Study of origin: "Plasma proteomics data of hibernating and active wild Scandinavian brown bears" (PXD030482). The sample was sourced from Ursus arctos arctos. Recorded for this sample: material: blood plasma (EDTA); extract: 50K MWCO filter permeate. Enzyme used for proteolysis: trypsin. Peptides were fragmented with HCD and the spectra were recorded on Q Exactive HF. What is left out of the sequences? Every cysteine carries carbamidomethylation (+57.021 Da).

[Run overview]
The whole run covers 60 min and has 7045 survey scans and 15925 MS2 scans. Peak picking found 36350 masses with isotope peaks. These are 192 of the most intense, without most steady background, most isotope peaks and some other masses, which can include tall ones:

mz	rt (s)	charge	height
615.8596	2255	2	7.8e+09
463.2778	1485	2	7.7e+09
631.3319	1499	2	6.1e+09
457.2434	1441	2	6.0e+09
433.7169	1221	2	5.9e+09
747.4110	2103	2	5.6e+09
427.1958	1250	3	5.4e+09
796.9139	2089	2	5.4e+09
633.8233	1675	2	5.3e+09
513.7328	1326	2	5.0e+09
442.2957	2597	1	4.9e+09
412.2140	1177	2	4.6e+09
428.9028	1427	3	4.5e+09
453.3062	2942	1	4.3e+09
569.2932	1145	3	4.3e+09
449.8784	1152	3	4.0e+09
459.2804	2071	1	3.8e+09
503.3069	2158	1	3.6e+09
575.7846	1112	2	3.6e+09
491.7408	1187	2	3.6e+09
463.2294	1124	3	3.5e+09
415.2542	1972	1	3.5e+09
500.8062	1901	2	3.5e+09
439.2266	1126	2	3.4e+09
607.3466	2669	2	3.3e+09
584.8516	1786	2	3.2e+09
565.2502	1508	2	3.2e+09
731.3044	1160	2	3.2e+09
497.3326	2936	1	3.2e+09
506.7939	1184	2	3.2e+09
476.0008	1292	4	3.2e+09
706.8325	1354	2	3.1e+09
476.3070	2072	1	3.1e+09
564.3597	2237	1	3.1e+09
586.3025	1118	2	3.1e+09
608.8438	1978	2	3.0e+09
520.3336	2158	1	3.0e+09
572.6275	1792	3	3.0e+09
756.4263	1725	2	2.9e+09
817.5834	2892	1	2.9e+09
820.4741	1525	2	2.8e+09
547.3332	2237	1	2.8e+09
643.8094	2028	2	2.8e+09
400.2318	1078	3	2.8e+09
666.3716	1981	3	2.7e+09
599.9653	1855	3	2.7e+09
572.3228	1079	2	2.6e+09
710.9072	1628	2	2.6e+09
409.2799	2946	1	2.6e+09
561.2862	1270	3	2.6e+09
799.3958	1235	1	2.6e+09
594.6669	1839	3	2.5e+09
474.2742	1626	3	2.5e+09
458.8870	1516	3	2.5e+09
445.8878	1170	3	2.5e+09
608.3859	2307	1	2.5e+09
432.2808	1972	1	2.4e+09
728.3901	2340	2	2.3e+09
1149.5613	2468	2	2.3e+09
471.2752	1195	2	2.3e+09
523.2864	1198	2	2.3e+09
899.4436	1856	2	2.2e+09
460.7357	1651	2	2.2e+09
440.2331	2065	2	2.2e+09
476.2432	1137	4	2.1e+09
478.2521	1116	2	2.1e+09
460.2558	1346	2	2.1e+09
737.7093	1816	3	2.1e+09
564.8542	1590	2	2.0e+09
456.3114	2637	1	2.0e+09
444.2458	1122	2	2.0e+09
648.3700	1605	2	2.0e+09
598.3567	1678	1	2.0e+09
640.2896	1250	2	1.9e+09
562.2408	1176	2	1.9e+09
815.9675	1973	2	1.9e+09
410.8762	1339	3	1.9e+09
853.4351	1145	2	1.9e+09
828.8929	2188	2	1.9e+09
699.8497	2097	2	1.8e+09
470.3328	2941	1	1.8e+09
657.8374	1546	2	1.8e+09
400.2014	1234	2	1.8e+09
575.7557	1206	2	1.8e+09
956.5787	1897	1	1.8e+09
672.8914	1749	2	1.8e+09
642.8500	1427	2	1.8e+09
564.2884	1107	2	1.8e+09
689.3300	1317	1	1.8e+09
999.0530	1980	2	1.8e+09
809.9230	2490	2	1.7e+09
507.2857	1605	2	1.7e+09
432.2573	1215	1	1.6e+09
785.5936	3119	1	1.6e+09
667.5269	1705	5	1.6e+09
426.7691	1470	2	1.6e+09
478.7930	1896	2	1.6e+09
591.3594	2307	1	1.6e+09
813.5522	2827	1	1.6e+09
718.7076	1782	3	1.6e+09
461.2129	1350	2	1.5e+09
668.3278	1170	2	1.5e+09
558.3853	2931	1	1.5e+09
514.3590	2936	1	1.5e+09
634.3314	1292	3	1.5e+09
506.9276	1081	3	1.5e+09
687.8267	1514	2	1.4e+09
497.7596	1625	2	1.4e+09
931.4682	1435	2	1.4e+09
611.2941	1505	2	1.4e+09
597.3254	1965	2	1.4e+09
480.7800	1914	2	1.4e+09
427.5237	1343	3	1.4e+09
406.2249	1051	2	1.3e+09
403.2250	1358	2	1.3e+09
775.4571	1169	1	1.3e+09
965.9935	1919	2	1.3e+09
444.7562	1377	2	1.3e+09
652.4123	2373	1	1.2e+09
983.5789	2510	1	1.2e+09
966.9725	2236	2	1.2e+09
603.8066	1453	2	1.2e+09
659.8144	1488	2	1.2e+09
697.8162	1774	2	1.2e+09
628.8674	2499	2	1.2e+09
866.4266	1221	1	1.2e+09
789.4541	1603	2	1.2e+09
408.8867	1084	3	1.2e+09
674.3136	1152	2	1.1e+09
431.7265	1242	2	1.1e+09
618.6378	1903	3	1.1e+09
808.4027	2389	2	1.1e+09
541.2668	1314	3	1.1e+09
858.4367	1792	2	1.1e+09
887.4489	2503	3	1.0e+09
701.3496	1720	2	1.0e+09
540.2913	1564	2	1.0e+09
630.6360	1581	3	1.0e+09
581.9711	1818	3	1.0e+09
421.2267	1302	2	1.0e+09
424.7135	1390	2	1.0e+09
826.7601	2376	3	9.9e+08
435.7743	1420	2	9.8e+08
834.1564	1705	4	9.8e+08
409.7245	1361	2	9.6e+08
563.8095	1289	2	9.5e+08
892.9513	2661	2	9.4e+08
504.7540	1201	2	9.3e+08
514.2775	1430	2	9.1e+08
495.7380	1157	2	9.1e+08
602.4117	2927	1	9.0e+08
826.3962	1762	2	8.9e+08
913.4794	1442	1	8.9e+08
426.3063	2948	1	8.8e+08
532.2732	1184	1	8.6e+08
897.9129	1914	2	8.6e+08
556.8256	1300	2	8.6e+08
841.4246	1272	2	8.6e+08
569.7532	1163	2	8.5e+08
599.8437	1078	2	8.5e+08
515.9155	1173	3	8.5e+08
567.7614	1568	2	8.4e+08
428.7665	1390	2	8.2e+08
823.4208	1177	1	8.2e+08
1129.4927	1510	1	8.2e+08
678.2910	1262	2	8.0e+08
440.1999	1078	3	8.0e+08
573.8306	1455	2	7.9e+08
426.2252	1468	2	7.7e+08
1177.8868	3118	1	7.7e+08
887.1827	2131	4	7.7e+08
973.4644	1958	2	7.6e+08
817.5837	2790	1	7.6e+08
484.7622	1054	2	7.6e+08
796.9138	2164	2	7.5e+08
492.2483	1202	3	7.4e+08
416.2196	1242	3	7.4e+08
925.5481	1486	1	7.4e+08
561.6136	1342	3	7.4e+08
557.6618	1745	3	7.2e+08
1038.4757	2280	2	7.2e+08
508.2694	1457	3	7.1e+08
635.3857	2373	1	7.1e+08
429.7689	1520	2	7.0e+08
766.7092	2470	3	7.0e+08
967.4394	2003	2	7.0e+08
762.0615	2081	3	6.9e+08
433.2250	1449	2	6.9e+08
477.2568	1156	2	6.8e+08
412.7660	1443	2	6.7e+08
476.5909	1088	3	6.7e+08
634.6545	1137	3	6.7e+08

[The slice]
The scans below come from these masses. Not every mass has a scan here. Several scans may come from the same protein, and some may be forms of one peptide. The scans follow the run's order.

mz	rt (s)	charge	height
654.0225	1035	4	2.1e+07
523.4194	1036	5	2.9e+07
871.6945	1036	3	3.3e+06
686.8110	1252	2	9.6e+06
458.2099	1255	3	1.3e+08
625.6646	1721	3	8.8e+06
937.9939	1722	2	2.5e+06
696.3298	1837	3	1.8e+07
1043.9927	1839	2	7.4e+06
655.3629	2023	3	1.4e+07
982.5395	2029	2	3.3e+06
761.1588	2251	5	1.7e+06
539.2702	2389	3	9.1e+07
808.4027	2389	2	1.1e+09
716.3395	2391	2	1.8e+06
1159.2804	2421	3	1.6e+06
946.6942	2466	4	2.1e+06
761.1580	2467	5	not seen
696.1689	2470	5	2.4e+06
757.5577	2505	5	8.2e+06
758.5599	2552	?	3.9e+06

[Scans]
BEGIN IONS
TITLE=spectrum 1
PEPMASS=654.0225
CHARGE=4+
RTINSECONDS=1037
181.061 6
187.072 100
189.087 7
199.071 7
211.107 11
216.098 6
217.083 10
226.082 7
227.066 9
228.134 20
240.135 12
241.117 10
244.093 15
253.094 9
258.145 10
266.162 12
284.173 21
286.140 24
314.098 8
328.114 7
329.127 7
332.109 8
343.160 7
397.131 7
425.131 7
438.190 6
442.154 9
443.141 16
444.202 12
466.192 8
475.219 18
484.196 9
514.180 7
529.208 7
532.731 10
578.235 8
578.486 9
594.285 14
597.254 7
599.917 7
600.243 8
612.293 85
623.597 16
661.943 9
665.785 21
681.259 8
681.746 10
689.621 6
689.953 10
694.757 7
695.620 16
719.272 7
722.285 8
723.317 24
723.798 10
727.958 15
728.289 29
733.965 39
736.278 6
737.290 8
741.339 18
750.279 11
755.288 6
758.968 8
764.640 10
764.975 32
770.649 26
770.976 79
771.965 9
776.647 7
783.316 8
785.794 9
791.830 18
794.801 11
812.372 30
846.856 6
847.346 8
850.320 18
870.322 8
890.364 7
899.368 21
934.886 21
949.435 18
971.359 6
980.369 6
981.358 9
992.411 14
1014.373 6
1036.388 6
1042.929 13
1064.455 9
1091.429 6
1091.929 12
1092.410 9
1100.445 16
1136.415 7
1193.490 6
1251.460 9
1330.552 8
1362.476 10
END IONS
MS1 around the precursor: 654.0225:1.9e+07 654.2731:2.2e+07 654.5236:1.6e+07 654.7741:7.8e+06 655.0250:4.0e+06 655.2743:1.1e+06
Assignments:
284.173: y2
444.202: y3
612.293: y5
741.339: y6
812.372: y7
949.435: y8
475.219: y8(2+)
1064.455: y9
532.731: y9(2+)
1193.490: y10
597.254: y10(2+)
1330.552: y11
665.785: y11(2+)
791.830: y13(2+)
899.368: y15(2+)
599.917: y15(3+)
934.886: y16(2+)
623.597: y16(3+)
992.411: y17(2+)
661.943: y17(3+)
1042.929: y18(2+)
695.620: y18(3+)
1100.445: y19(2+)
733.965: y19(3+)
776.647: y20(3+)
187.072: b2
286.140: b3
266.162: y2-H2O
723.317: y6-H2O
783.316: y13-NH3(2+)
846.856: y14-H2O(2+)
847.346: y14-NH3(2+)
890.364: y15-H2O(2+)
1091.429: y19-H2O(2+)
1091.929: y19-NH3(2+)
258.145: a3
189.087: DT-CO internal
199.071: DT-H2O internal
216.098: SQ internal
217.083: DT internal
228.134: VQ internal
244.093: QD internal
253.094: HD internal
314.098: DTD-H2O internal
329.127: PAC internal
332.109: DTD internal
343.160: VQD internal
Call: DAVQDTDASQHDHEDHAEPACHK
Confidence in the match: very strong, 99%
Source protein: Alpha-1-antitrypsin (LOC103669781, A0A384CND2, Ursus maritimus)

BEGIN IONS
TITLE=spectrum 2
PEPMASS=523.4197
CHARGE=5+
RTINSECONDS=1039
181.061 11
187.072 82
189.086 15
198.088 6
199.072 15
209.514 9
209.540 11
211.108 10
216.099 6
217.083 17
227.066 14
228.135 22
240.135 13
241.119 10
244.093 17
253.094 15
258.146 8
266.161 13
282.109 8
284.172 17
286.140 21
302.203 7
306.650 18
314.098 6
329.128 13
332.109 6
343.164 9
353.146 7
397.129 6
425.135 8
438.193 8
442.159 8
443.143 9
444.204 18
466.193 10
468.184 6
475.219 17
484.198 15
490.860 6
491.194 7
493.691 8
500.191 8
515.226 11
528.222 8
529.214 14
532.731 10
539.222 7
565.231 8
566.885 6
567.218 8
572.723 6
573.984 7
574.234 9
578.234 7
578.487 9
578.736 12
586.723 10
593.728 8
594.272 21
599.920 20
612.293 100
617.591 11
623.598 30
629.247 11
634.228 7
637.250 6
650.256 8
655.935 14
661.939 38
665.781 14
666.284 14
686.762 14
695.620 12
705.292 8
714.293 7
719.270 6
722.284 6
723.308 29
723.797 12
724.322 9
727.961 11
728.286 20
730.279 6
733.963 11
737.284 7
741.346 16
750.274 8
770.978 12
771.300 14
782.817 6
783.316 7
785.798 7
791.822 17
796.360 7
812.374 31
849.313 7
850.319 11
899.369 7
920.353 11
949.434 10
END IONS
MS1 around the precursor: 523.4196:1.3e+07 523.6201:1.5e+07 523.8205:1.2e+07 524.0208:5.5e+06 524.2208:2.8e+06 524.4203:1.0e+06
Same neutral mass as scan 1, at another charge and at about the same time. The peaks in common include that scan's y11(2+), y13(2+), y15(2+), y15(3+), y16(3+), y17(3+), y18(3+) and y19(3+).
Assignments:
284.172: y2
444.204: y3
612.293: y5
306.650: y5(2+)
812.374: y7
949.434: y8
475.219: y8(2+)
532.731: y9(2+)
665.781: y11(2+)
791.822: y13(2+)
528.222: y13(3+)
899.369: y15(2+)
599.920: y15(3+)
623.598: y16(3+)
661.939: y17(3+)
695.620: y18(3+)
733.963: y19(3+)
187.072: b2
286.140: b3
266.161: y2-H2O
714.293: y12-H2O(2+)
782.817: y13-H2O(2+)
783.316: y13-NH3(2+)
258.146: a3
189.086: DT-CO internal
198.088: SQ-H2O internal
199.072: DT-H2O internal
216.099: SQ internal
217.083: DT internal
228.135: VQ internal
244.093: QD internal
253.094: HD internal
314.098: DTD-H2O internal
329.128: PAC internal
332.109: DTD internal
343.164: VQD internal
468.184: SQHD internal
666.284: y11(2+) 13C
Call: DAVQDTDASQHDHEDHAEPACHK
Confidence in the match: very strong, 99%
Source protein: Alpha-1-antitrypsin (LOC103669781, A0A384CND2, Ursus maritimus)

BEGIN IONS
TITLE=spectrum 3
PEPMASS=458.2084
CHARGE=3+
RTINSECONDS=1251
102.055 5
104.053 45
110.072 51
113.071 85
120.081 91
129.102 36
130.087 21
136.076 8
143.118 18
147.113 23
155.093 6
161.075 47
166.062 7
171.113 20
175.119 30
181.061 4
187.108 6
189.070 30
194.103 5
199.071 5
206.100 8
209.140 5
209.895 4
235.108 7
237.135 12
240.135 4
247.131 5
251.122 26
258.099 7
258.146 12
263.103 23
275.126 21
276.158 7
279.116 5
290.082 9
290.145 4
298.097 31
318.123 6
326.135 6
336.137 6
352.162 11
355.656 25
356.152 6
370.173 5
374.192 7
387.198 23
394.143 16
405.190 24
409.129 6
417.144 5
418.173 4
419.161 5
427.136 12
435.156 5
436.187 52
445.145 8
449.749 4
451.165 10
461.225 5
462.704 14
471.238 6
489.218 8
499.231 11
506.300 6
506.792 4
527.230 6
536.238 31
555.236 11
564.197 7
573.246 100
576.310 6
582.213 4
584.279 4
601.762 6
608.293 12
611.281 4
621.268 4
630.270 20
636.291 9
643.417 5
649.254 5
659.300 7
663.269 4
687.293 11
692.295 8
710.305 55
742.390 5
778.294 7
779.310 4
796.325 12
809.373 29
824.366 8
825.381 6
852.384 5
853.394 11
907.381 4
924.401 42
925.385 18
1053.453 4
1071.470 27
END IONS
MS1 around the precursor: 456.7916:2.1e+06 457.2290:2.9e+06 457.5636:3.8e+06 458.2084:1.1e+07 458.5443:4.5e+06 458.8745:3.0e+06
Assignments:
147.113: y1
276.158: y2
436.187: y3
573.246: y4
710.305: y5
355.656: y5(2+)
809.373: y6
405.190: y6(2+)
924.401: y7
462.704: y7(2+)
1071.470: y8
536.238: y8(2+)
601.762: y9(2+)
630.270: y10(2+)
171.113: b2
129.102: y1-H2O
130.087: y1-NH3
258.146: y2-H2O
418.173: y3-H2O
419.161: y3-NH3
555.236: y4-H2O
692.295: y5-H2O
907.381: y7-NH3
1053.453: y8-H2O
527.230: y8-H2O(2+)
621.268: y10-H2O(2+)
143.118: a2
161.075: GM-CO internal
189.070: GM internal
209.140: VH-CO internal
235.108: FD-CO internal
237.135: VH internal
247.131: HH-CO internal
251.122: MF-CO internal
263.103: FD internal
275.126: HH internal
279.116: MF internal
290.082: CE internal
298.097: HC internal
336.137: GMF internal
352.162: DVH internal
374.192: VHH internal
394.143: MFD internal
435.156: HHC internal
451.165: GMFD internal
489.218: DVHH internal
499.231: FDVH internal
564.197: HHCE internal
102.055: imm(E)
104.053: imm(M)
110.072: imm(H)
120.081: imm(F)
Call: LGMFDVHHCEK
Confidence in the match: very strong, 99%
Source protein: Alpha-1-antitrypsin (LOC103669781, A0A384CND2, Ursus maritimus)

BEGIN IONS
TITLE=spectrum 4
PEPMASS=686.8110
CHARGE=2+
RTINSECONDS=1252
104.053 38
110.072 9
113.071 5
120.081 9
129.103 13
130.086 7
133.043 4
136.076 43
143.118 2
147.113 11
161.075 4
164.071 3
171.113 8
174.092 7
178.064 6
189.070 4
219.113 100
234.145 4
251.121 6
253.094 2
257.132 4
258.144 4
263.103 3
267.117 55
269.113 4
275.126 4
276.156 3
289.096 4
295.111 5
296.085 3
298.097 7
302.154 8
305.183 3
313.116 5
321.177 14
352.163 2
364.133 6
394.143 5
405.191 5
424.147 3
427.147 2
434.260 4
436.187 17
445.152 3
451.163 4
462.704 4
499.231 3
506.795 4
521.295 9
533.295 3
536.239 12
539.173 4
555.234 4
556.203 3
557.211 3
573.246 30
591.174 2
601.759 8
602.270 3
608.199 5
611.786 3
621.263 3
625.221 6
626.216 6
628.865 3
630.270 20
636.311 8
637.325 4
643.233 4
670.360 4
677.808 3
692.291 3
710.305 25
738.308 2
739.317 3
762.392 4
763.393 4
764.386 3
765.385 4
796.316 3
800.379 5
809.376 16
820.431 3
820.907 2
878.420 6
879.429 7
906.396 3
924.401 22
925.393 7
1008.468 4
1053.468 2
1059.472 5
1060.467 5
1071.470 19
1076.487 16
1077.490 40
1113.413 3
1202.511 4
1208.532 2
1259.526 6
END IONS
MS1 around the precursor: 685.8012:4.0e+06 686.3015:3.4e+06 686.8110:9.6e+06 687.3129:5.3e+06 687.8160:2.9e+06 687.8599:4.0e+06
Same neutral mass as scan 3, in a different charge state and at about the same time. The peaks in common include that scan's y6, y6(2+), y7, y7(2+), y8, y8(2+), y9(2+) and y10(2+).
Assignments:
147.113: y1
276.156: y2
436.187: y3
573.246: y4
710.305: y5
809.376: y6
405.191: y6(2+)
924.401: y7
462.704: y7(2+)
1071.470: y8
536.239: y8(2+)
1202.511: y9
601.759: y9(2+)
1259.526: y10
630.270: y10(2+)
171.113: b2
302.154: b3
800.379: b7
129.103: y1-H2O
130.086: y1-NH3
258.144: y2-H2O
555.234: y4-H2O
692.291: y5-H2O
906.396: y7-H2O
1053.468: y8-H2O
621.263: y10-H2O(2+)
143.118: a2
677.808: prec-H2O(2+)
352.163: DVH internal
394.143: MFD internal
451.163: GMFD internal
499.231: FDVH internal
104.053: imm(M)
110.072: imm(H)
120.081: imm(F)
133.043: imm(C(cam))
Call: LGMFDVHHCEK
Confidence in the match: very strong, 99%
Source protein: Alpha-1-antitrypsin (LOC103669781, A0A384CND2, Ursus maritimus)

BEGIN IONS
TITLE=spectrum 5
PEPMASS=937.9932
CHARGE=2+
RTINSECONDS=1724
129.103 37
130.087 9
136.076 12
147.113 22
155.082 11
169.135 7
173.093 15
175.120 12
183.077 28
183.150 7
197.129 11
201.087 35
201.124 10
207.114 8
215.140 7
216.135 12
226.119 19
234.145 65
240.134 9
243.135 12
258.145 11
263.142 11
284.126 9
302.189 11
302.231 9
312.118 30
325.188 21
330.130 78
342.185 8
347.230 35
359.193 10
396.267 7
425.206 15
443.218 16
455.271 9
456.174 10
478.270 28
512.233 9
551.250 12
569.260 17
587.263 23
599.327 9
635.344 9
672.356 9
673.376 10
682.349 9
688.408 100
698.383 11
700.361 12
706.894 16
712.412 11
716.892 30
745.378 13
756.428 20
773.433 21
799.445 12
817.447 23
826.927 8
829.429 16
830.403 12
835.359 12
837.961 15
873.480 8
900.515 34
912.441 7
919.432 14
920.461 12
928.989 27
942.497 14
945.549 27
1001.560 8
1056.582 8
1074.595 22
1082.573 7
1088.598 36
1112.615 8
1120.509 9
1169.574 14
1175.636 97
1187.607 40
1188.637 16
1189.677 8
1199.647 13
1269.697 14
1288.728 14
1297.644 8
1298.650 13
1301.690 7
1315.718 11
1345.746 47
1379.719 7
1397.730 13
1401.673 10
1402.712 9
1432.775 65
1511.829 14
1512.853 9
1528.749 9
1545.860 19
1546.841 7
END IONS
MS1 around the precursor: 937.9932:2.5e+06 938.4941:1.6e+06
Assignments:
147.113: y1
234.145: y2
347.230: y3
478.270: y4
688.408: y6
817.447: y7
945.549: y8
1074.595: y9
1175.636: y10
1288.728: y11
1345.746: y12
673.376: y12(2+)
1432.775: y13
716.892: y13(2+)
1545.860: y14
773.433: y14(2+)
837.961: y15(2+)
873.480: y16(2+)
201.087: b2
330.130: b3
443.218: b4
587.263: b6
700.361: b7
1397.730: b13
1528.749: b14
129.103: y1-H2O
130.087: y1-NH3
216.135: y2-H2O
799.445: y7-H2O
1056.582: y9-H2O
829.429: y15-NH3(2+)
183.077: b2-H2O
312.118: b3-H2O
425.206: b4-H2O
512.233: b5-H2O
569.260: b6-H2O
682.349: b7-H2O
912.441: b9-H2O
1169.574: b11-H2O
1379.719: b13-H2O
173.093: a2
672.356: a7
928.989: prec-H2O(2+)
197.129: IT-H2O internal
201.124: LS internal
215.140: IT internal
240.134: EK-H2O internal
243.135: EL internal
258.145: EK internal
342.185: PLM internal
359.193: TEK internal
455.271: PLML internal
Call: EAELSGITEKEPLMLSK
Confidence in the match: very strong, 99%
Source protein: Alpha-1-antitrypsin (LOC103669781, A0A384CND2, Ursus maritimus)

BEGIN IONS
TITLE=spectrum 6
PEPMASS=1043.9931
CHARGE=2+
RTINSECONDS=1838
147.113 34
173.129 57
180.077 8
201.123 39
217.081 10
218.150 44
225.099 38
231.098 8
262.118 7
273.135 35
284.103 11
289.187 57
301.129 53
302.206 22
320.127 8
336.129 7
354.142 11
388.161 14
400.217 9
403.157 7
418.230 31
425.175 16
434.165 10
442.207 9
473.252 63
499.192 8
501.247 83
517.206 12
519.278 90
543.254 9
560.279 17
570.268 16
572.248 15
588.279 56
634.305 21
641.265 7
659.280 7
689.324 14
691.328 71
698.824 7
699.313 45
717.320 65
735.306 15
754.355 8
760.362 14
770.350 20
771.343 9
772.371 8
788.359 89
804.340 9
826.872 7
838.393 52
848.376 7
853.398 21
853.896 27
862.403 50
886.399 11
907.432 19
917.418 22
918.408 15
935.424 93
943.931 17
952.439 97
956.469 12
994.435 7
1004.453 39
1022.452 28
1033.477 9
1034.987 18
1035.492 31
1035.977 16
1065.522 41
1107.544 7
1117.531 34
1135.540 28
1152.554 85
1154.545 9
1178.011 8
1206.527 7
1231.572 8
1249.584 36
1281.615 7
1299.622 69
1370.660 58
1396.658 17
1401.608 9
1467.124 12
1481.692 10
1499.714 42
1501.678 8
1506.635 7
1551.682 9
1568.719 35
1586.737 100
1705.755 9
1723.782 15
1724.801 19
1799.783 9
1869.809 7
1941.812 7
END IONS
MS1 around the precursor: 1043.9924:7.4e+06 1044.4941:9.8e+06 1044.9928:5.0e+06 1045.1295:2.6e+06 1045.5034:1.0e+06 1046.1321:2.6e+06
Assignments:
147.113: y1
218.150: y2
289.187: y3
418.230: y4
519.278: y5
634.305: y6
691.328: y7
838.393: y8
952.439: y9
1065.522: y10
1152.554: y11
1299.622: y12
1370.660: y13
1499.714: y14
1586.737: y15
1723.782: y16
862.403: y16(2+)
943.931: y17(2+)
201.123: b2
501.247: b4
588.279: b5
717.320: b6
788.359: b7
935.424: b8
1022.452: b9
1135.540: b10
1249.584: b11
1396.658: b12
698.824: b12(2+)
400.217: y4-H2O
1281.615: y12-H2O
1481.692: y14-H2O
853.398: y16-H2O(2+)
570.268: b5-H2O
699.313: b6-H2O
770.350: b7-H2O
917.418: b8-H2O
1004.453: b9-H2O
1117.531: b10-H2O
1231.572: b11-H2O
1551.682: b14-NH3
826.872: b15-NH3(2+)
173.129: a2
473.252: a4
689.324: a6
760.362: a7
907.432: a8
1107.544: a10
1034.987: prec-H2O(2+)
217.081: SE internal
225.099: HS internal
231.098: TE internal
262.118: NF internal
273.135: YH-CO internal
301.129: YH internal
320.127: FGD internal
336.129: HSE-H2O internal
354.142: HSE internal
388.161: YHS internal
425.175: HSEA internal
434.165: NFGD internal
517.206: YHSE internal
853.896: y16-H2O(2+) 13C
1035.492: prec-H2O(2+) 13C
Call: SLYHSEAFSINFGDTEAAK
Confidence in the match: very strong, 99%
Source protein: Alpha-1-antitrypsin (LOC103669781, A0A384CND2, Ursus maritimus)

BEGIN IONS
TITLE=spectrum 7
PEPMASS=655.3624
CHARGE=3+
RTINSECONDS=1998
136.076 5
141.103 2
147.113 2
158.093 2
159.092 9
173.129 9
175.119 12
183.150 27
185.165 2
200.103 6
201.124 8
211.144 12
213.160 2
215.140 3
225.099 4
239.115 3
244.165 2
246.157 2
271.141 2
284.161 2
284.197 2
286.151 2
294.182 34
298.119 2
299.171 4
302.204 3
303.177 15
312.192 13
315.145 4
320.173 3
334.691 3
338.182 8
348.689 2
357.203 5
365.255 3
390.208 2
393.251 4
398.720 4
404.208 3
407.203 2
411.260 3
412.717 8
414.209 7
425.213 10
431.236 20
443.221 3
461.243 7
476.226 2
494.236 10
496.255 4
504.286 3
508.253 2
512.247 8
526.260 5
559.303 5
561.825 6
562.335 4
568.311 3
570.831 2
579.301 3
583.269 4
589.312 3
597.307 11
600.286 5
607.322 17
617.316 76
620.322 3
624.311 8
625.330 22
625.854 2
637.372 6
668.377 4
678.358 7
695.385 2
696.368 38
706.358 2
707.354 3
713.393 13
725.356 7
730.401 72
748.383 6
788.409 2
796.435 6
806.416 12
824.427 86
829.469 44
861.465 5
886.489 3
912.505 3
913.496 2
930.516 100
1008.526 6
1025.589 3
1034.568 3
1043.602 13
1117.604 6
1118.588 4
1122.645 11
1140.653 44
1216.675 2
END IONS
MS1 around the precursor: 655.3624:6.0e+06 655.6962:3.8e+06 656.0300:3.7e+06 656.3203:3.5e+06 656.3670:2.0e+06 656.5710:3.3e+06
Assignments:
175.119: y1
246.157: y2
303.177: y3
431.236: y4
617.316: y5
730.401: y6
829.469: y7
930.516: y8
1043.602: y9
1140.653: y10
570.831: y10(2+)
201.124: b2
338.182: b3
425.213: b4
512.247: b5
625.330: b6
696.368: b7
348.689: b7(2+)
824.427: b8
412.717: b8(2+)
461.243: b9(2+)
1034.568: b10
568.311: b11(2+)
158.093: y1-NH3
286.151: y3-NH3
414.209: y4-NH3
600.286: y5-NH3
912.505: y8-H2O
913.496: y8-NH3
1025.589: y9-H2O
1122.645: y10-H2O
561.825: y10-H2O(2+)
625.854: y11-H2O(2+)
320.173: b3-H2O
407.203: b4-H2O
494.236: b5-H2O
607.322: b6-H2O
678.358: b7-H2O
806.416: b8-H2O
404.208: b8-NH3(2+)
1117.604: b11-H2O
1118.588: b11-NH3
559.303: b11-H2O(2+)
1216.675: b12-H2O
173.129: a2
668.377: a7
796.435: a8
183.150: PL-CO internal
185.165: VL-CO internal
200.103: AQ internal
211.144: PL internal
213.160: VL internal
215.140: LT internal
225.099: HS internal
239.115: TH internal
294.182: PLT-H2O internal
312.192: PLT internal
315.145: WQ internal
411.260: PLTV internal
159.092: imm(W)
Call: VTHSSLAQPLTVLWQGAR
Confidence in the match: very strong, 99%
Source protein: Alpha-2-glycoprotein 1, zinc-binding (AZGP1, A0A452QYK8, Ursus americanus)

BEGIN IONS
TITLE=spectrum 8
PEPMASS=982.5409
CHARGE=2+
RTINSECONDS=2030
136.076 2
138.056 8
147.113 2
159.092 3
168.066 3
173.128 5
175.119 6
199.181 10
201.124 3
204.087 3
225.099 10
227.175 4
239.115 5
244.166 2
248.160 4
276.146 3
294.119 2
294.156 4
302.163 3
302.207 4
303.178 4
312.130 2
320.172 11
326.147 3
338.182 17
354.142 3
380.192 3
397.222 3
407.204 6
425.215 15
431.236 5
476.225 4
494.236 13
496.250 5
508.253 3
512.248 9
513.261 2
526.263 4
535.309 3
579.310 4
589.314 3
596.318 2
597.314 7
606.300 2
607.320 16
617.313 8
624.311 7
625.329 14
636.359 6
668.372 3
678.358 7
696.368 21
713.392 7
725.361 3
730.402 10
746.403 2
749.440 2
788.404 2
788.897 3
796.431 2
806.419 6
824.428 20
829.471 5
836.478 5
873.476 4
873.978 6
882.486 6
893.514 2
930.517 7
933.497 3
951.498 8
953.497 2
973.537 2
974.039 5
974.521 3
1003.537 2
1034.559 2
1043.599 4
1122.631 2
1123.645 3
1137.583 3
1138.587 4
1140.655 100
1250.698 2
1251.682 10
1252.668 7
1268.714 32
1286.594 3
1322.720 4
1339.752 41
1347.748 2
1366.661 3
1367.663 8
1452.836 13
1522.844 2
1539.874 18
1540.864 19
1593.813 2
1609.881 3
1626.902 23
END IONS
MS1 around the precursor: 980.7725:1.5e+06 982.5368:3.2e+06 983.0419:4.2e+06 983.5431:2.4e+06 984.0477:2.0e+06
Same neutral mass as scan 7, at another charge. Recurring here: that scan's y3, y4, y5, y6, y7, y8, y9 and y10.
Assignments:
175.119: y1
303.178: y3
431.236: y4
617.313: y5
730.402: y6
829.471: y7
930.517: y8
1043.599: y9
1140.655: y10
1268.714: y11
1339.752: y12
1452.836: y13
1539.874: y14
1626.902: y15
882.486: y16(2+)
201.124: b2
338.182: b3
425.215: b4
512.248: b5
625.329: b6
696.368: b7
824.428: b8
1034.559: b10
1250.698: y11-H2O
1251.682: y11-NH3
1322.720: y12-NH3
1522.844: y14-NH3
1609.881: y15-NH3
873.476: y16-H2O(2+)
873.978: y16-NH3(2+)
320.172: b3-H2O
407.204: b4-H2O
494.236: b5-H2O
607.320: b6-H2O
678.358: b7-H2O
806.419: b8-H2O
173.128: a2
397.222: a4
668.372: a7
796.431: a8
973.537: prec-H2O(2+)
225.099: HS internal
239.115: TH internal
294.119: HSS-H2O internal
312.130: HSS internal
326.147: THS internal
159.092: imm(W)
1540.864: y14 13C
Call: VTHSSLAQPLTVLWQGAR
Confidence in the match: very strong, 99%
Source protein: Alpha-2-glycoprotein 1, zinc-binding (AZGP1, A0A452QYK8, Ursus americanus)

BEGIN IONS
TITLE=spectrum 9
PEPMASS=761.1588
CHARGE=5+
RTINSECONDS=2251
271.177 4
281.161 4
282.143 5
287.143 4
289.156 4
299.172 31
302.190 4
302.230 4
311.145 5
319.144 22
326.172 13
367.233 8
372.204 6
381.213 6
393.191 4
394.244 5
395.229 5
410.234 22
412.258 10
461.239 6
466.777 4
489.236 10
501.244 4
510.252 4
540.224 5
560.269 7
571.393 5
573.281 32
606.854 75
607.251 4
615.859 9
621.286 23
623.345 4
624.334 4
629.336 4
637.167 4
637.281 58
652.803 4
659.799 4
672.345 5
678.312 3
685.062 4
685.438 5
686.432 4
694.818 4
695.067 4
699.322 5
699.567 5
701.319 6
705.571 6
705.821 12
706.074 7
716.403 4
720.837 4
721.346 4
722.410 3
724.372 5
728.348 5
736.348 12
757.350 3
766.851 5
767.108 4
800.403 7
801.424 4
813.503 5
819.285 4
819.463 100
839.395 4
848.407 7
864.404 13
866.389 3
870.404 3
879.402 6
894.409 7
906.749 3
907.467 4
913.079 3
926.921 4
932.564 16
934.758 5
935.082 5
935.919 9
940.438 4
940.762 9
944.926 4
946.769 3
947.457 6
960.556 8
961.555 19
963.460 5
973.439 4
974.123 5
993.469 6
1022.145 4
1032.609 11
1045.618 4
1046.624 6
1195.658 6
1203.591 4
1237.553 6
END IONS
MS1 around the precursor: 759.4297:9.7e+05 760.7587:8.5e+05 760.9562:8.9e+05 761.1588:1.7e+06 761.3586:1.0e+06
Assignments:
393.191: y3
540.224: y4
637.281: y5
319.144: y5(2+)
736.348: y6
864.404: y7
963.460: y8
372.204: b3
501.244: b4
629.336: b5
720.837: b12(2+)
935.919: b16(2+)
1022.145: b26(3+)
573.281: y5-CH4SO
287.143: y5-CH4SO(2+)
672.345: y6-CH4SO
800.403: y7-CH4SO
926.921: b16-H2O(2+)
757.350: prec-NH3(5+)
Call: GKWEKPFEAEHTSVEDFHVDEHTTVQVPM(+15.99)MSR as its M+2 isotope
Confidence in the match: moderate, 75%
Could also be: GKWEKPFEAEHTSVEDFHVDEHTTVQVPMM(+15.99)SR as its M+2 isotope [very weak, 10%]; other [very weak, 15%]
Source protein: Alpha-1-antitrypsin (LOC103669781, A0A384CND2, Ursus maritimus)

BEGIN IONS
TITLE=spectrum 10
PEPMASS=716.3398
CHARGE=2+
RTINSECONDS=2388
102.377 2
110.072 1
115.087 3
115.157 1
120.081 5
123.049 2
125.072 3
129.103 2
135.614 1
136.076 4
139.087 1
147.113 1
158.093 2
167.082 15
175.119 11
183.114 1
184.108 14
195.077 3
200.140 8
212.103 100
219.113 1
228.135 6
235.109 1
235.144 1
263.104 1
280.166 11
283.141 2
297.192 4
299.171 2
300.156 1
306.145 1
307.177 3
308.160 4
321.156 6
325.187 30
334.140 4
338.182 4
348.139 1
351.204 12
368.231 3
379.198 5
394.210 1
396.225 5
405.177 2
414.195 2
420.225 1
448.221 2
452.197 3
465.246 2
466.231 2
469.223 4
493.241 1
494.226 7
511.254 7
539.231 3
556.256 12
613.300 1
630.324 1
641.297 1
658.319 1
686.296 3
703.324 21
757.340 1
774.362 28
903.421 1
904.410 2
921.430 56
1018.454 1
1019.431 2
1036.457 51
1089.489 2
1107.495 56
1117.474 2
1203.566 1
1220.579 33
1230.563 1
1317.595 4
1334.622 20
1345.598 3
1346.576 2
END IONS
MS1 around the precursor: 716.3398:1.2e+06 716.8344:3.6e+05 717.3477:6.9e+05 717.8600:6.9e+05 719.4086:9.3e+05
Assignments:
175.119: y1
338.182: y2
469.223: y3
556.256: y4
703.324: y5
774.362: y6
921.430: y7
1036.457: y8
1107.495: y9
1220.579: y10
1334.622: y11
212.103: b2
325.187: b3
396.225: b4
511.254: b5
658.319: b6
158.093: y1-NH3
321.156: y2-NH3
452.197: y3-NH3
539.231: y4-NH3
686.296: y5-NH3
757.340: y6-NH3
903.421: y7-H2O
904.410: y7-NH3
1018.454: y8-H2O
1019.431: y8-NH3
1089.489: y9-H2O
1317.595: y11-NH3
195.077: b2-NH3
307.177: b3-H2O
308.160: b3-NH3
379.198: b4-NH3
493.241: b5-H2O
494.226: b5-NH3
641.297: b6-NH3
184.108: a2
297.192: a3
368.231: a4
630.324: a6
200.140: NL-CO internal
219.113: FA internal
228.135: NL internal
235.109: FS internal
263.104: DF internal
299.171: NLA internal
300.156: LAD internal
306.145: AFS internal
334.140: ADF internal
405.177: ADFA internal
120.081: imm(F)
136.076: imm(Y)
Call: PNLADFAFSMYR
Confidence in the match: very strong, 99%
Source protein: Alpha-1-antitrypsin (LOC103669781, A0A384CND2, Ursus maritimus)

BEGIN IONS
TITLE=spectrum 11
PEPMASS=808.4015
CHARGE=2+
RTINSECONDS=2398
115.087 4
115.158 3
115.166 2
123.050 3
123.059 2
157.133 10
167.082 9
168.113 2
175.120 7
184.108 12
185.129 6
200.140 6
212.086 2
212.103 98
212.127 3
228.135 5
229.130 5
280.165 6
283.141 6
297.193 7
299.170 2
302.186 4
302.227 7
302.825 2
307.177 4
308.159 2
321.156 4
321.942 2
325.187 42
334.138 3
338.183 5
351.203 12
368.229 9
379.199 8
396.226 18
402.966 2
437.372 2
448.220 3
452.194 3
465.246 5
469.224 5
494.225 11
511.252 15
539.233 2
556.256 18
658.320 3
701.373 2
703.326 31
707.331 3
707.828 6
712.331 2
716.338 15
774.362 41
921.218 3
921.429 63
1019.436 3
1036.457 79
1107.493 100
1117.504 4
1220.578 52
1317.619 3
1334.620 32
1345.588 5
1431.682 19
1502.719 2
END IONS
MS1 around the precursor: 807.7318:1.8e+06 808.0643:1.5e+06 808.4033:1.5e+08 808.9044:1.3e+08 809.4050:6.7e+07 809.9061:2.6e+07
Relative to scan 10, the neutral mass is about 184.12 Da heavier. The two peak together, so the shorter may have broken off the longer in the ion source. Recurring here: that scan's y4, y5, y6, y7, y8, y9, y10 and y11. Moved by the same mass: scan 10's b2 to 396.226 (b4 here).
Assignments:
175.120: y1
338.183: y2
469.224: y3
556.256: y4
703.326: y5
774.362: y6
921.429: y7
1036.457: y8
1107.493: y9
1220.578: y10
1334.620: y11
1431.682: y12
716.338: y12(2+)
1502.719: y13
185.129: b2
396.226: b4
321.156: y2-NH3
452.194: y3-NH3
539.233: y4-NH3
1019.436: y8-NH3
707.331: y12-H2O(2+)
707.828: y12-NH3(2+)
379.199: b4-NH3
157.133: a2
368.229: a4
184.108: PN-CO internal
200.140: NL-CO internal
212.103: PN internal
228.135: NL internal
283.141: APN internal
299.170: NLA internal
325.187: PNL internal
334.138: ADF internal
511.252: PNLAD internal
658.320: PNLADF internal
Call: IAPNLADFAFSMYR
Confidence in the match: very strong, 99%
Source protein: Alpha-1-antitrypsin (LOC103669781, A0A384CND2, Ursus maritimus)

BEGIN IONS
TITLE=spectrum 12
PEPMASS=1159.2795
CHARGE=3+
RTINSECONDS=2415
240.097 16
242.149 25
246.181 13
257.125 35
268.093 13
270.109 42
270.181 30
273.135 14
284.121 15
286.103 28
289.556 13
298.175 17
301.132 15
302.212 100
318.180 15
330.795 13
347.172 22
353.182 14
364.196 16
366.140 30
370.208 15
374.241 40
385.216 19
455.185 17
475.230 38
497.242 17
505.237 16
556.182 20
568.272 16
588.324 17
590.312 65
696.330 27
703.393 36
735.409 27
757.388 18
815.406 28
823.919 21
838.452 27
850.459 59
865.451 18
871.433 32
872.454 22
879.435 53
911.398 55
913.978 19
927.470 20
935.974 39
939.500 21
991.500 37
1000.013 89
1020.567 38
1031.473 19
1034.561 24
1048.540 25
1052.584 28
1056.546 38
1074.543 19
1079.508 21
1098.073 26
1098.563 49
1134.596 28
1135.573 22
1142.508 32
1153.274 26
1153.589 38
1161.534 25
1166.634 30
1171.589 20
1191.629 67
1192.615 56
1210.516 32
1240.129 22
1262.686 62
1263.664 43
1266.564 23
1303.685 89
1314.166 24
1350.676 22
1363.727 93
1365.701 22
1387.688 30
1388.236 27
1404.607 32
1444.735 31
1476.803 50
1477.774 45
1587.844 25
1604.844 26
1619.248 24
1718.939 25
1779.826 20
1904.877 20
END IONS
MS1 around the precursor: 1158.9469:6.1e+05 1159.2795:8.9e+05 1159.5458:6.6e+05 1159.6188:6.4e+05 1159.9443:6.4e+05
Assignments:
374.241: y3
590.312: y5
703.393: y6
850.459: y7
1020.567: y9
1134.596: y10
1191.629: y11
1262.686: y12
1363.727: y13
1476.803: y14
1604.844: y15
1387.688: y25(2+)
347.172: b3
475.230: b4
588.324: b5
838.452: b7
939.500: b8
1052.584: b9
1166.634: b10
1303.685: b11
815.406: b14(2+)
879.435: b15(2+)
935.974: b16(2+)
1000.013: b17(2+)
1056.546: b18(2+)
1587.844: y15-NH3
1034.561: b9-H2O
927.470: b16-NH3(2+)
991.500: b17-NH3(2+)
1098.073: b19-H2O(2+)
1098.563: b19-NH3(2+)
1477.774: b27-H2O(2+)
1153.274: prec-NH3(3+)
242.149: QL internal
257.125: QQ internal
318.180: GLF internal
370.208: QQL internal
455.185: PDNQ internal
568.272: PDNQL internal
696.330: PDNQLQ internal
Call: AFQQLLHTLNHPDNQLQLTAGNGLFISENIK as its M+1 isotope
Confidence in the match: very strong, 99%
Source protein: Alpha-1-antitrypsin (LOC103669781, A0A384CND2, Ursus maritimus)

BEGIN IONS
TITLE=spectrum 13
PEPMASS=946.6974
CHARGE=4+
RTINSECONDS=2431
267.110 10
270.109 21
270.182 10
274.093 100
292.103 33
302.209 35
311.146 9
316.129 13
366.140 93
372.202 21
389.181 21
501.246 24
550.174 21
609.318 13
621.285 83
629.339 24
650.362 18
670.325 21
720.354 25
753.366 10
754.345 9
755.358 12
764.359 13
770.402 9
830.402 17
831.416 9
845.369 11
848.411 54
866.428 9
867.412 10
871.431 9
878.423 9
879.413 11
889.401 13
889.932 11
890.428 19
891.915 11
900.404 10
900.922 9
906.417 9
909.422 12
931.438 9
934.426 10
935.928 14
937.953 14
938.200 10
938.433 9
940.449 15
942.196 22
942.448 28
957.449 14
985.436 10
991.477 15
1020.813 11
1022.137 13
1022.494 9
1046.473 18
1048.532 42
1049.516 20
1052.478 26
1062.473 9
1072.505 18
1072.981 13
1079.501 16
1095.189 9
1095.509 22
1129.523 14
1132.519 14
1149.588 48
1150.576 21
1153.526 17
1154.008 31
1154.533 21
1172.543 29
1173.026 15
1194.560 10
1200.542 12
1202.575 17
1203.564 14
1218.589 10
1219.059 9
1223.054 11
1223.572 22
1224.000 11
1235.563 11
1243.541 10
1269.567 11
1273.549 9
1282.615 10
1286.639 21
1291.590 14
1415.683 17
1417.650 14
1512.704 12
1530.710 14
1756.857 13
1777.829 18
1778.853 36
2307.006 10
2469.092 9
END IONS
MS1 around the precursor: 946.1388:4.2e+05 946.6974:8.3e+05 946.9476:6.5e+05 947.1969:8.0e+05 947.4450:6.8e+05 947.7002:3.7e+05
Assignments:
621.285: y5
311.146: y5(2+)
720.354: y6
848.411: y7
1048.532: y9
1149.588: y10
1286.639: y11
1415.683: y12
1530.710: y13
957.449: y16(2+)
1079.501: y18(2+)
1172.543: y20(2+)
1223.054: y21(2+)
1291.590: y22(2+)
1052.478: y27(3+)
1095.189: y28(3+)
372.202: b3
501.246: b4
629.339: b5
1202.575: b10
670.325: b11(2+)
764.359: b13(2+)
878.423: b15(2+)
935.928: b16(2+)
1022.137: b26(3+)
830.402: y7-H2O
1512.704: y13-H2O
755.358: b13-H2O(2+)
942.196: prec-H2O(4+)
942.448: prec-NH3(4+)
Call: GKWEKPFEAEHTSVEDFHVDEHTTVQVPMMSR
Confidence in the match: very strong, 99%
Source protein: Alpha-1-antitrypsin (LOC103669781, A0A384CND2, Ursus maritimus)

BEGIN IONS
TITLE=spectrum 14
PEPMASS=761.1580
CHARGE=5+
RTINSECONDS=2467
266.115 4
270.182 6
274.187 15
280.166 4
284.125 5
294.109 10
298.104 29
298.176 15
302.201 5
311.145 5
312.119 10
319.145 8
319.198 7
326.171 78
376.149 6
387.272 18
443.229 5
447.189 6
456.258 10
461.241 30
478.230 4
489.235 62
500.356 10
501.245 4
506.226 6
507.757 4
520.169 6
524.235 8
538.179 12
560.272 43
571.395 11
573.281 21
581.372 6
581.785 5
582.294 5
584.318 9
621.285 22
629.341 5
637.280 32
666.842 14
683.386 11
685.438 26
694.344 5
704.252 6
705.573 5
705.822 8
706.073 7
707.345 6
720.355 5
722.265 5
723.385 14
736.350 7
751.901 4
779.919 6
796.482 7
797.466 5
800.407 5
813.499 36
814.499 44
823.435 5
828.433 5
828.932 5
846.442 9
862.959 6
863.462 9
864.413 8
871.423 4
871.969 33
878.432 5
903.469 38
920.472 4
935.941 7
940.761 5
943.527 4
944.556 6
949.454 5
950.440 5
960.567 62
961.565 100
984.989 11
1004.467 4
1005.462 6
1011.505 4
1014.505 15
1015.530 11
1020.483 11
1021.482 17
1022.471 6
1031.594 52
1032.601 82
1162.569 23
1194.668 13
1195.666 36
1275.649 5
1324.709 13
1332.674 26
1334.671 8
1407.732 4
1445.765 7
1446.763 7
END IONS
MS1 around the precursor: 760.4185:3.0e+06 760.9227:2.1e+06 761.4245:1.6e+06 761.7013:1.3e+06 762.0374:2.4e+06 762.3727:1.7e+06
Assignments:
524.235: y4
637.280: y5
319.145: y5(2+)
736.350: y6
864.413: y7
501.245: b4
629.341: b5
878.432: b15(2+)
935.941: b16(2+)
506.226: y4-H2O
707.345: y12-H2O(2+)
Call: GKWEKPFEAEHTSVEDFHVDEHTTVQVP(+15.99)MMSR as its M+2 isotope
Confidence in the match: very weak, 20%
Could also be: GKWEKPFEAEHTSVEDFHVDEHTTVQVPM(+15.99)MSR as its M+2 isotope [very weak, 20%]; GKWEKPFEAEHTSVEDFHVDEHTTVQVPMM(+15.99)SR as its M+2 isotope [very weak, 20%]; other [weak, 40%]
Source protein: Alpha-1-antitrypsin (LOC103669781, A0A384CND2, Ursus maritimus), if the peptide is right

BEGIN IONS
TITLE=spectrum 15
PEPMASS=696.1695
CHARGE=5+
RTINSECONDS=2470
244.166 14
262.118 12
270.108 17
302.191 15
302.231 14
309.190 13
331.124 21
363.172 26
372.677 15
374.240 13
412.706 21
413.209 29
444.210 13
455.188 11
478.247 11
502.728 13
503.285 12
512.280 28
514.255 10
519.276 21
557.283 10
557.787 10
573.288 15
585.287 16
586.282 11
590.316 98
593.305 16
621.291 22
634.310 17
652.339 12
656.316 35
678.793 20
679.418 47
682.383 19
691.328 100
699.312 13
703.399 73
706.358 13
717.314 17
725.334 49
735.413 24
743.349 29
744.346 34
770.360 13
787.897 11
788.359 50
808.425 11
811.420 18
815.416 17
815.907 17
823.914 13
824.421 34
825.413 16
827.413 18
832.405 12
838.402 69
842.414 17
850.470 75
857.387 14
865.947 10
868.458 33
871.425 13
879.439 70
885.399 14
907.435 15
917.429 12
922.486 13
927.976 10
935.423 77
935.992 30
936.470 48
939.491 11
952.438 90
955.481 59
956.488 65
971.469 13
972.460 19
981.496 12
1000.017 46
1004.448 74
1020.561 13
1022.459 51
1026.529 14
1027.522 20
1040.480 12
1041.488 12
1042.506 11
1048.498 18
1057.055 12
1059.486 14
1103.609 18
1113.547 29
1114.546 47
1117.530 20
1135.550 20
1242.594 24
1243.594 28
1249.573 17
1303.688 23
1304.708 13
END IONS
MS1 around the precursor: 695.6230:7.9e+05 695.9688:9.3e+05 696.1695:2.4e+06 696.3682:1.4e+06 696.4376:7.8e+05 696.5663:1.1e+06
Assignments:
374.240: y3
503.285: y4
590.316: y5
703.399: y6
850.470: y7
1020.561: y9
808.425: y22(3+)
939.491: b8
1303.688: b11
652.339: b11(2+)
815.416: b14(2+)
879.439: b15(2+)
935.992: b16(2+)
1000.017: b17(2+)
573.288: y5-NH3
922.486: b8-NH3
331.124: SEN internal
444.210: ISEN internal
455.188: PDNQ internal
Call: AFQQLLHTLNHPDNQLQLTAGNGLFISENIK as its M+2 isotope
Confidence in the match: moderate, 70%
Could also be: AFQQLLHTLNHPDNQLQLTAGN(+0.98)GLFISENIK as its M+1 isotope [very weak, 20%]
Source protein: Alpha-1-antitrypsin (LOC103669781, A0A384CND2, Ursus maritimus)

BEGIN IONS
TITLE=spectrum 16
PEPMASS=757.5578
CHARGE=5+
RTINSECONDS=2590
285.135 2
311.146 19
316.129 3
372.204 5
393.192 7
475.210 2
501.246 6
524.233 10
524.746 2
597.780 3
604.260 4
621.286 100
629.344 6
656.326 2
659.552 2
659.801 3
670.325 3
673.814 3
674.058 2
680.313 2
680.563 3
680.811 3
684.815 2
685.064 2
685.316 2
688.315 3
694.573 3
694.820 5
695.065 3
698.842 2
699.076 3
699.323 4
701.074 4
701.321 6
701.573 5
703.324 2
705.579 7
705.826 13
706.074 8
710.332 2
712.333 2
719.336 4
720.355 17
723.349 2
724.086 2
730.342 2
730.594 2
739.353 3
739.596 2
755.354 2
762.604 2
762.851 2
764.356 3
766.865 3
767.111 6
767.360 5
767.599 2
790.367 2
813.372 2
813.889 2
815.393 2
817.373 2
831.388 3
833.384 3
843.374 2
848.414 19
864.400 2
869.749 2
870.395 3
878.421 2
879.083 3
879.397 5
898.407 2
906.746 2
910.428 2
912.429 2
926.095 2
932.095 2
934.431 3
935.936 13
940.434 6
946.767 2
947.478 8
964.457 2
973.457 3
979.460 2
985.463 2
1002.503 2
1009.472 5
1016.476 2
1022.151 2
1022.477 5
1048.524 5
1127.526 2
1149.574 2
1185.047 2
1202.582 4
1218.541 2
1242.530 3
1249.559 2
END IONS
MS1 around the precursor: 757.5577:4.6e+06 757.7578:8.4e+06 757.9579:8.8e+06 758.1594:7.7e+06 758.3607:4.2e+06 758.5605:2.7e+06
The same neutral mass as scan 13, at another charge, but 3 min later. Recurring here: scan 13's b16(2+), b26(3+), y5, y5(2+), y6, y7, y9 and y10.
Assignments:
393.192: y3
524.233: y4
621.286: y5
311.146: y5(2+)
720.355: y6
848.414: y7
947.478: y8
1048.524: y9
1149.574: y10
815.393: y14(2+)
372.204: b3
501.246: b4
629.344: b5
1002.503: b8
1202.582: b10
670.325: b11(2+)
764.356: b13(2+)
813.889: b14(2+)
878.421: b15(2+)
935.936: b16(2+)
1009.472: b17(2+)
1127.526: b19(2+)
1185.047: b20(2+)
790.367: b20(3+)
1249.559: b21(2+)
833.384: b21(3+)
979.460: b25(3+)
1022.151: b26(3+)
604.260: y5-NH3
703.324: y6-NH3
831.388: y7-NH3
985.463: b8-NH3
712.333: b12-NH3(2+)
755.354: b13-H2O(2+)
285.135: FH internal
316.129: WE internal
1022.477: b26(3+) 13C
Call: GKWEKPFEAEHTSVEDFHVDEHTTVQVPMMSR
Confidence in the match: very strong, 99%
Source protein: Alpha-1-antitrypsin (LOC103669781, A0A384CND2, Ursus maritimus)

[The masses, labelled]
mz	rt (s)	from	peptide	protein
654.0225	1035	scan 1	DAVQDTDASQHDHEDHAEPACHK	Alpha-1-antitrypsin (A0A384CND2)
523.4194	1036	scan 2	DAVQDTDASQHDHEDHAEPACHK	Alpha-1-antitrypsin (A0A384CND2)
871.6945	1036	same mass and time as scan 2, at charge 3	DAVQDTDASQHDHEDHAEPACHK	Alpha-1-antitrypsin (A0A384CND2)
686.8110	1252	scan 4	LGMFDVHHCEK	Alpha-1-antitrypsin (A0A384CND2)
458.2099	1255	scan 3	LGMFDVHHCEK	Alpha-1-antitrypsin (A0A384CND2)
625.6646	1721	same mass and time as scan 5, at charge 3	EAELSGITEKEPLMLSK	Alpha-1-antitrypsin (A0A384CND2)
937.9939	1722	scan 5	EAELSGITEKEPLMLSK	Alpha-1-antitrypsin (A0A384CND2)
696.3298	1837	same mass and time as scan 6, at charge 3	SLYHSEAFSINFGDTEAAK	Alpha-1-antitrypsin (A0A384CND2)
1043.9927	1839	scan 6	SLYHSEAFSINFGDTEAAK	Alpha-1-antitrypsin (A0A384CND2)
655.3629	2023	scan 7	VTHSSLAQPLTVLWQGAR	AZGP1
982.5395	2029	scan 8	VTHSSLAQPLTVLWQGAR	AZGP1
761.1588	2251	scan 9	GKWEKPFEAEHTSVEDFHVDEHTTVQVPM(+15.99)MSR as its M+2 isotope (site uncertain)	Alpha-1-antitrypsin (A0A384CND2)
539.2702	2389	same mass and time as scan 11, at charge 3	IAPNLADFAFSMYR	Alpha-1-antitrypsin (A0A384CND2)
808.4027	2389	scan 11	IAPNLADFAFSMYR	Alpha-1-antitrypsin (A0A384CND2)
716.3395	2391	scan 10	PNLADFAFSMYR	Alpha-1-antitrypsin (A0A384CND2)
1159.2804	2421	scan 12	AFQQLLHTLNHPDNQLQLTAGNGLFISENIK as its M+1 isotope	Alpha-1-antitrypsin (A0A384CND2)
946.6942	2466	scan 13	GKWEKPFEAEHTSVEDFHVDEHTTVQVPMMSR	Alpha-1-antitrypsin (A0A384CND2)
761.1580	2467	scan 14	GKWEKPFEAEHTSVEDFHVDEHTTVQVP(+15.99)MMSR as its M+2 isotope (only a guess)	Alpha-1-antitrypsin (A0A384CND2), if the peptide is right
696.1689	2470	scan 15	AFQQLLHTLNHPDNQLQLTAGNGLFISENIK as its M+2 isotope (uncertain)	Alpha-1-antitrypsin (A0A384CND2)
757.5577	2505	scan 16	GKWEKPFEAEHTSVEDFHVDEHTTVQVPMMSR	Alpha-1-antitrypsin (A0A384CND2)
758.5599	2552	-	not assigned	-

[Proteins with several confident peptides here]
- Scans 1, 2, 3, 4, 5, 6, 9, 10, 11, 12, 13, 15 and 16: 8 peptides of Alpha-1-antitrypsin (LOC103669781, A0A384CND2, Ursus maritimus). These scans cover residues 30-66, 122-152, 163-181, 219-261 and 342-358 of its 421 residues. Scan 14 may belong here too.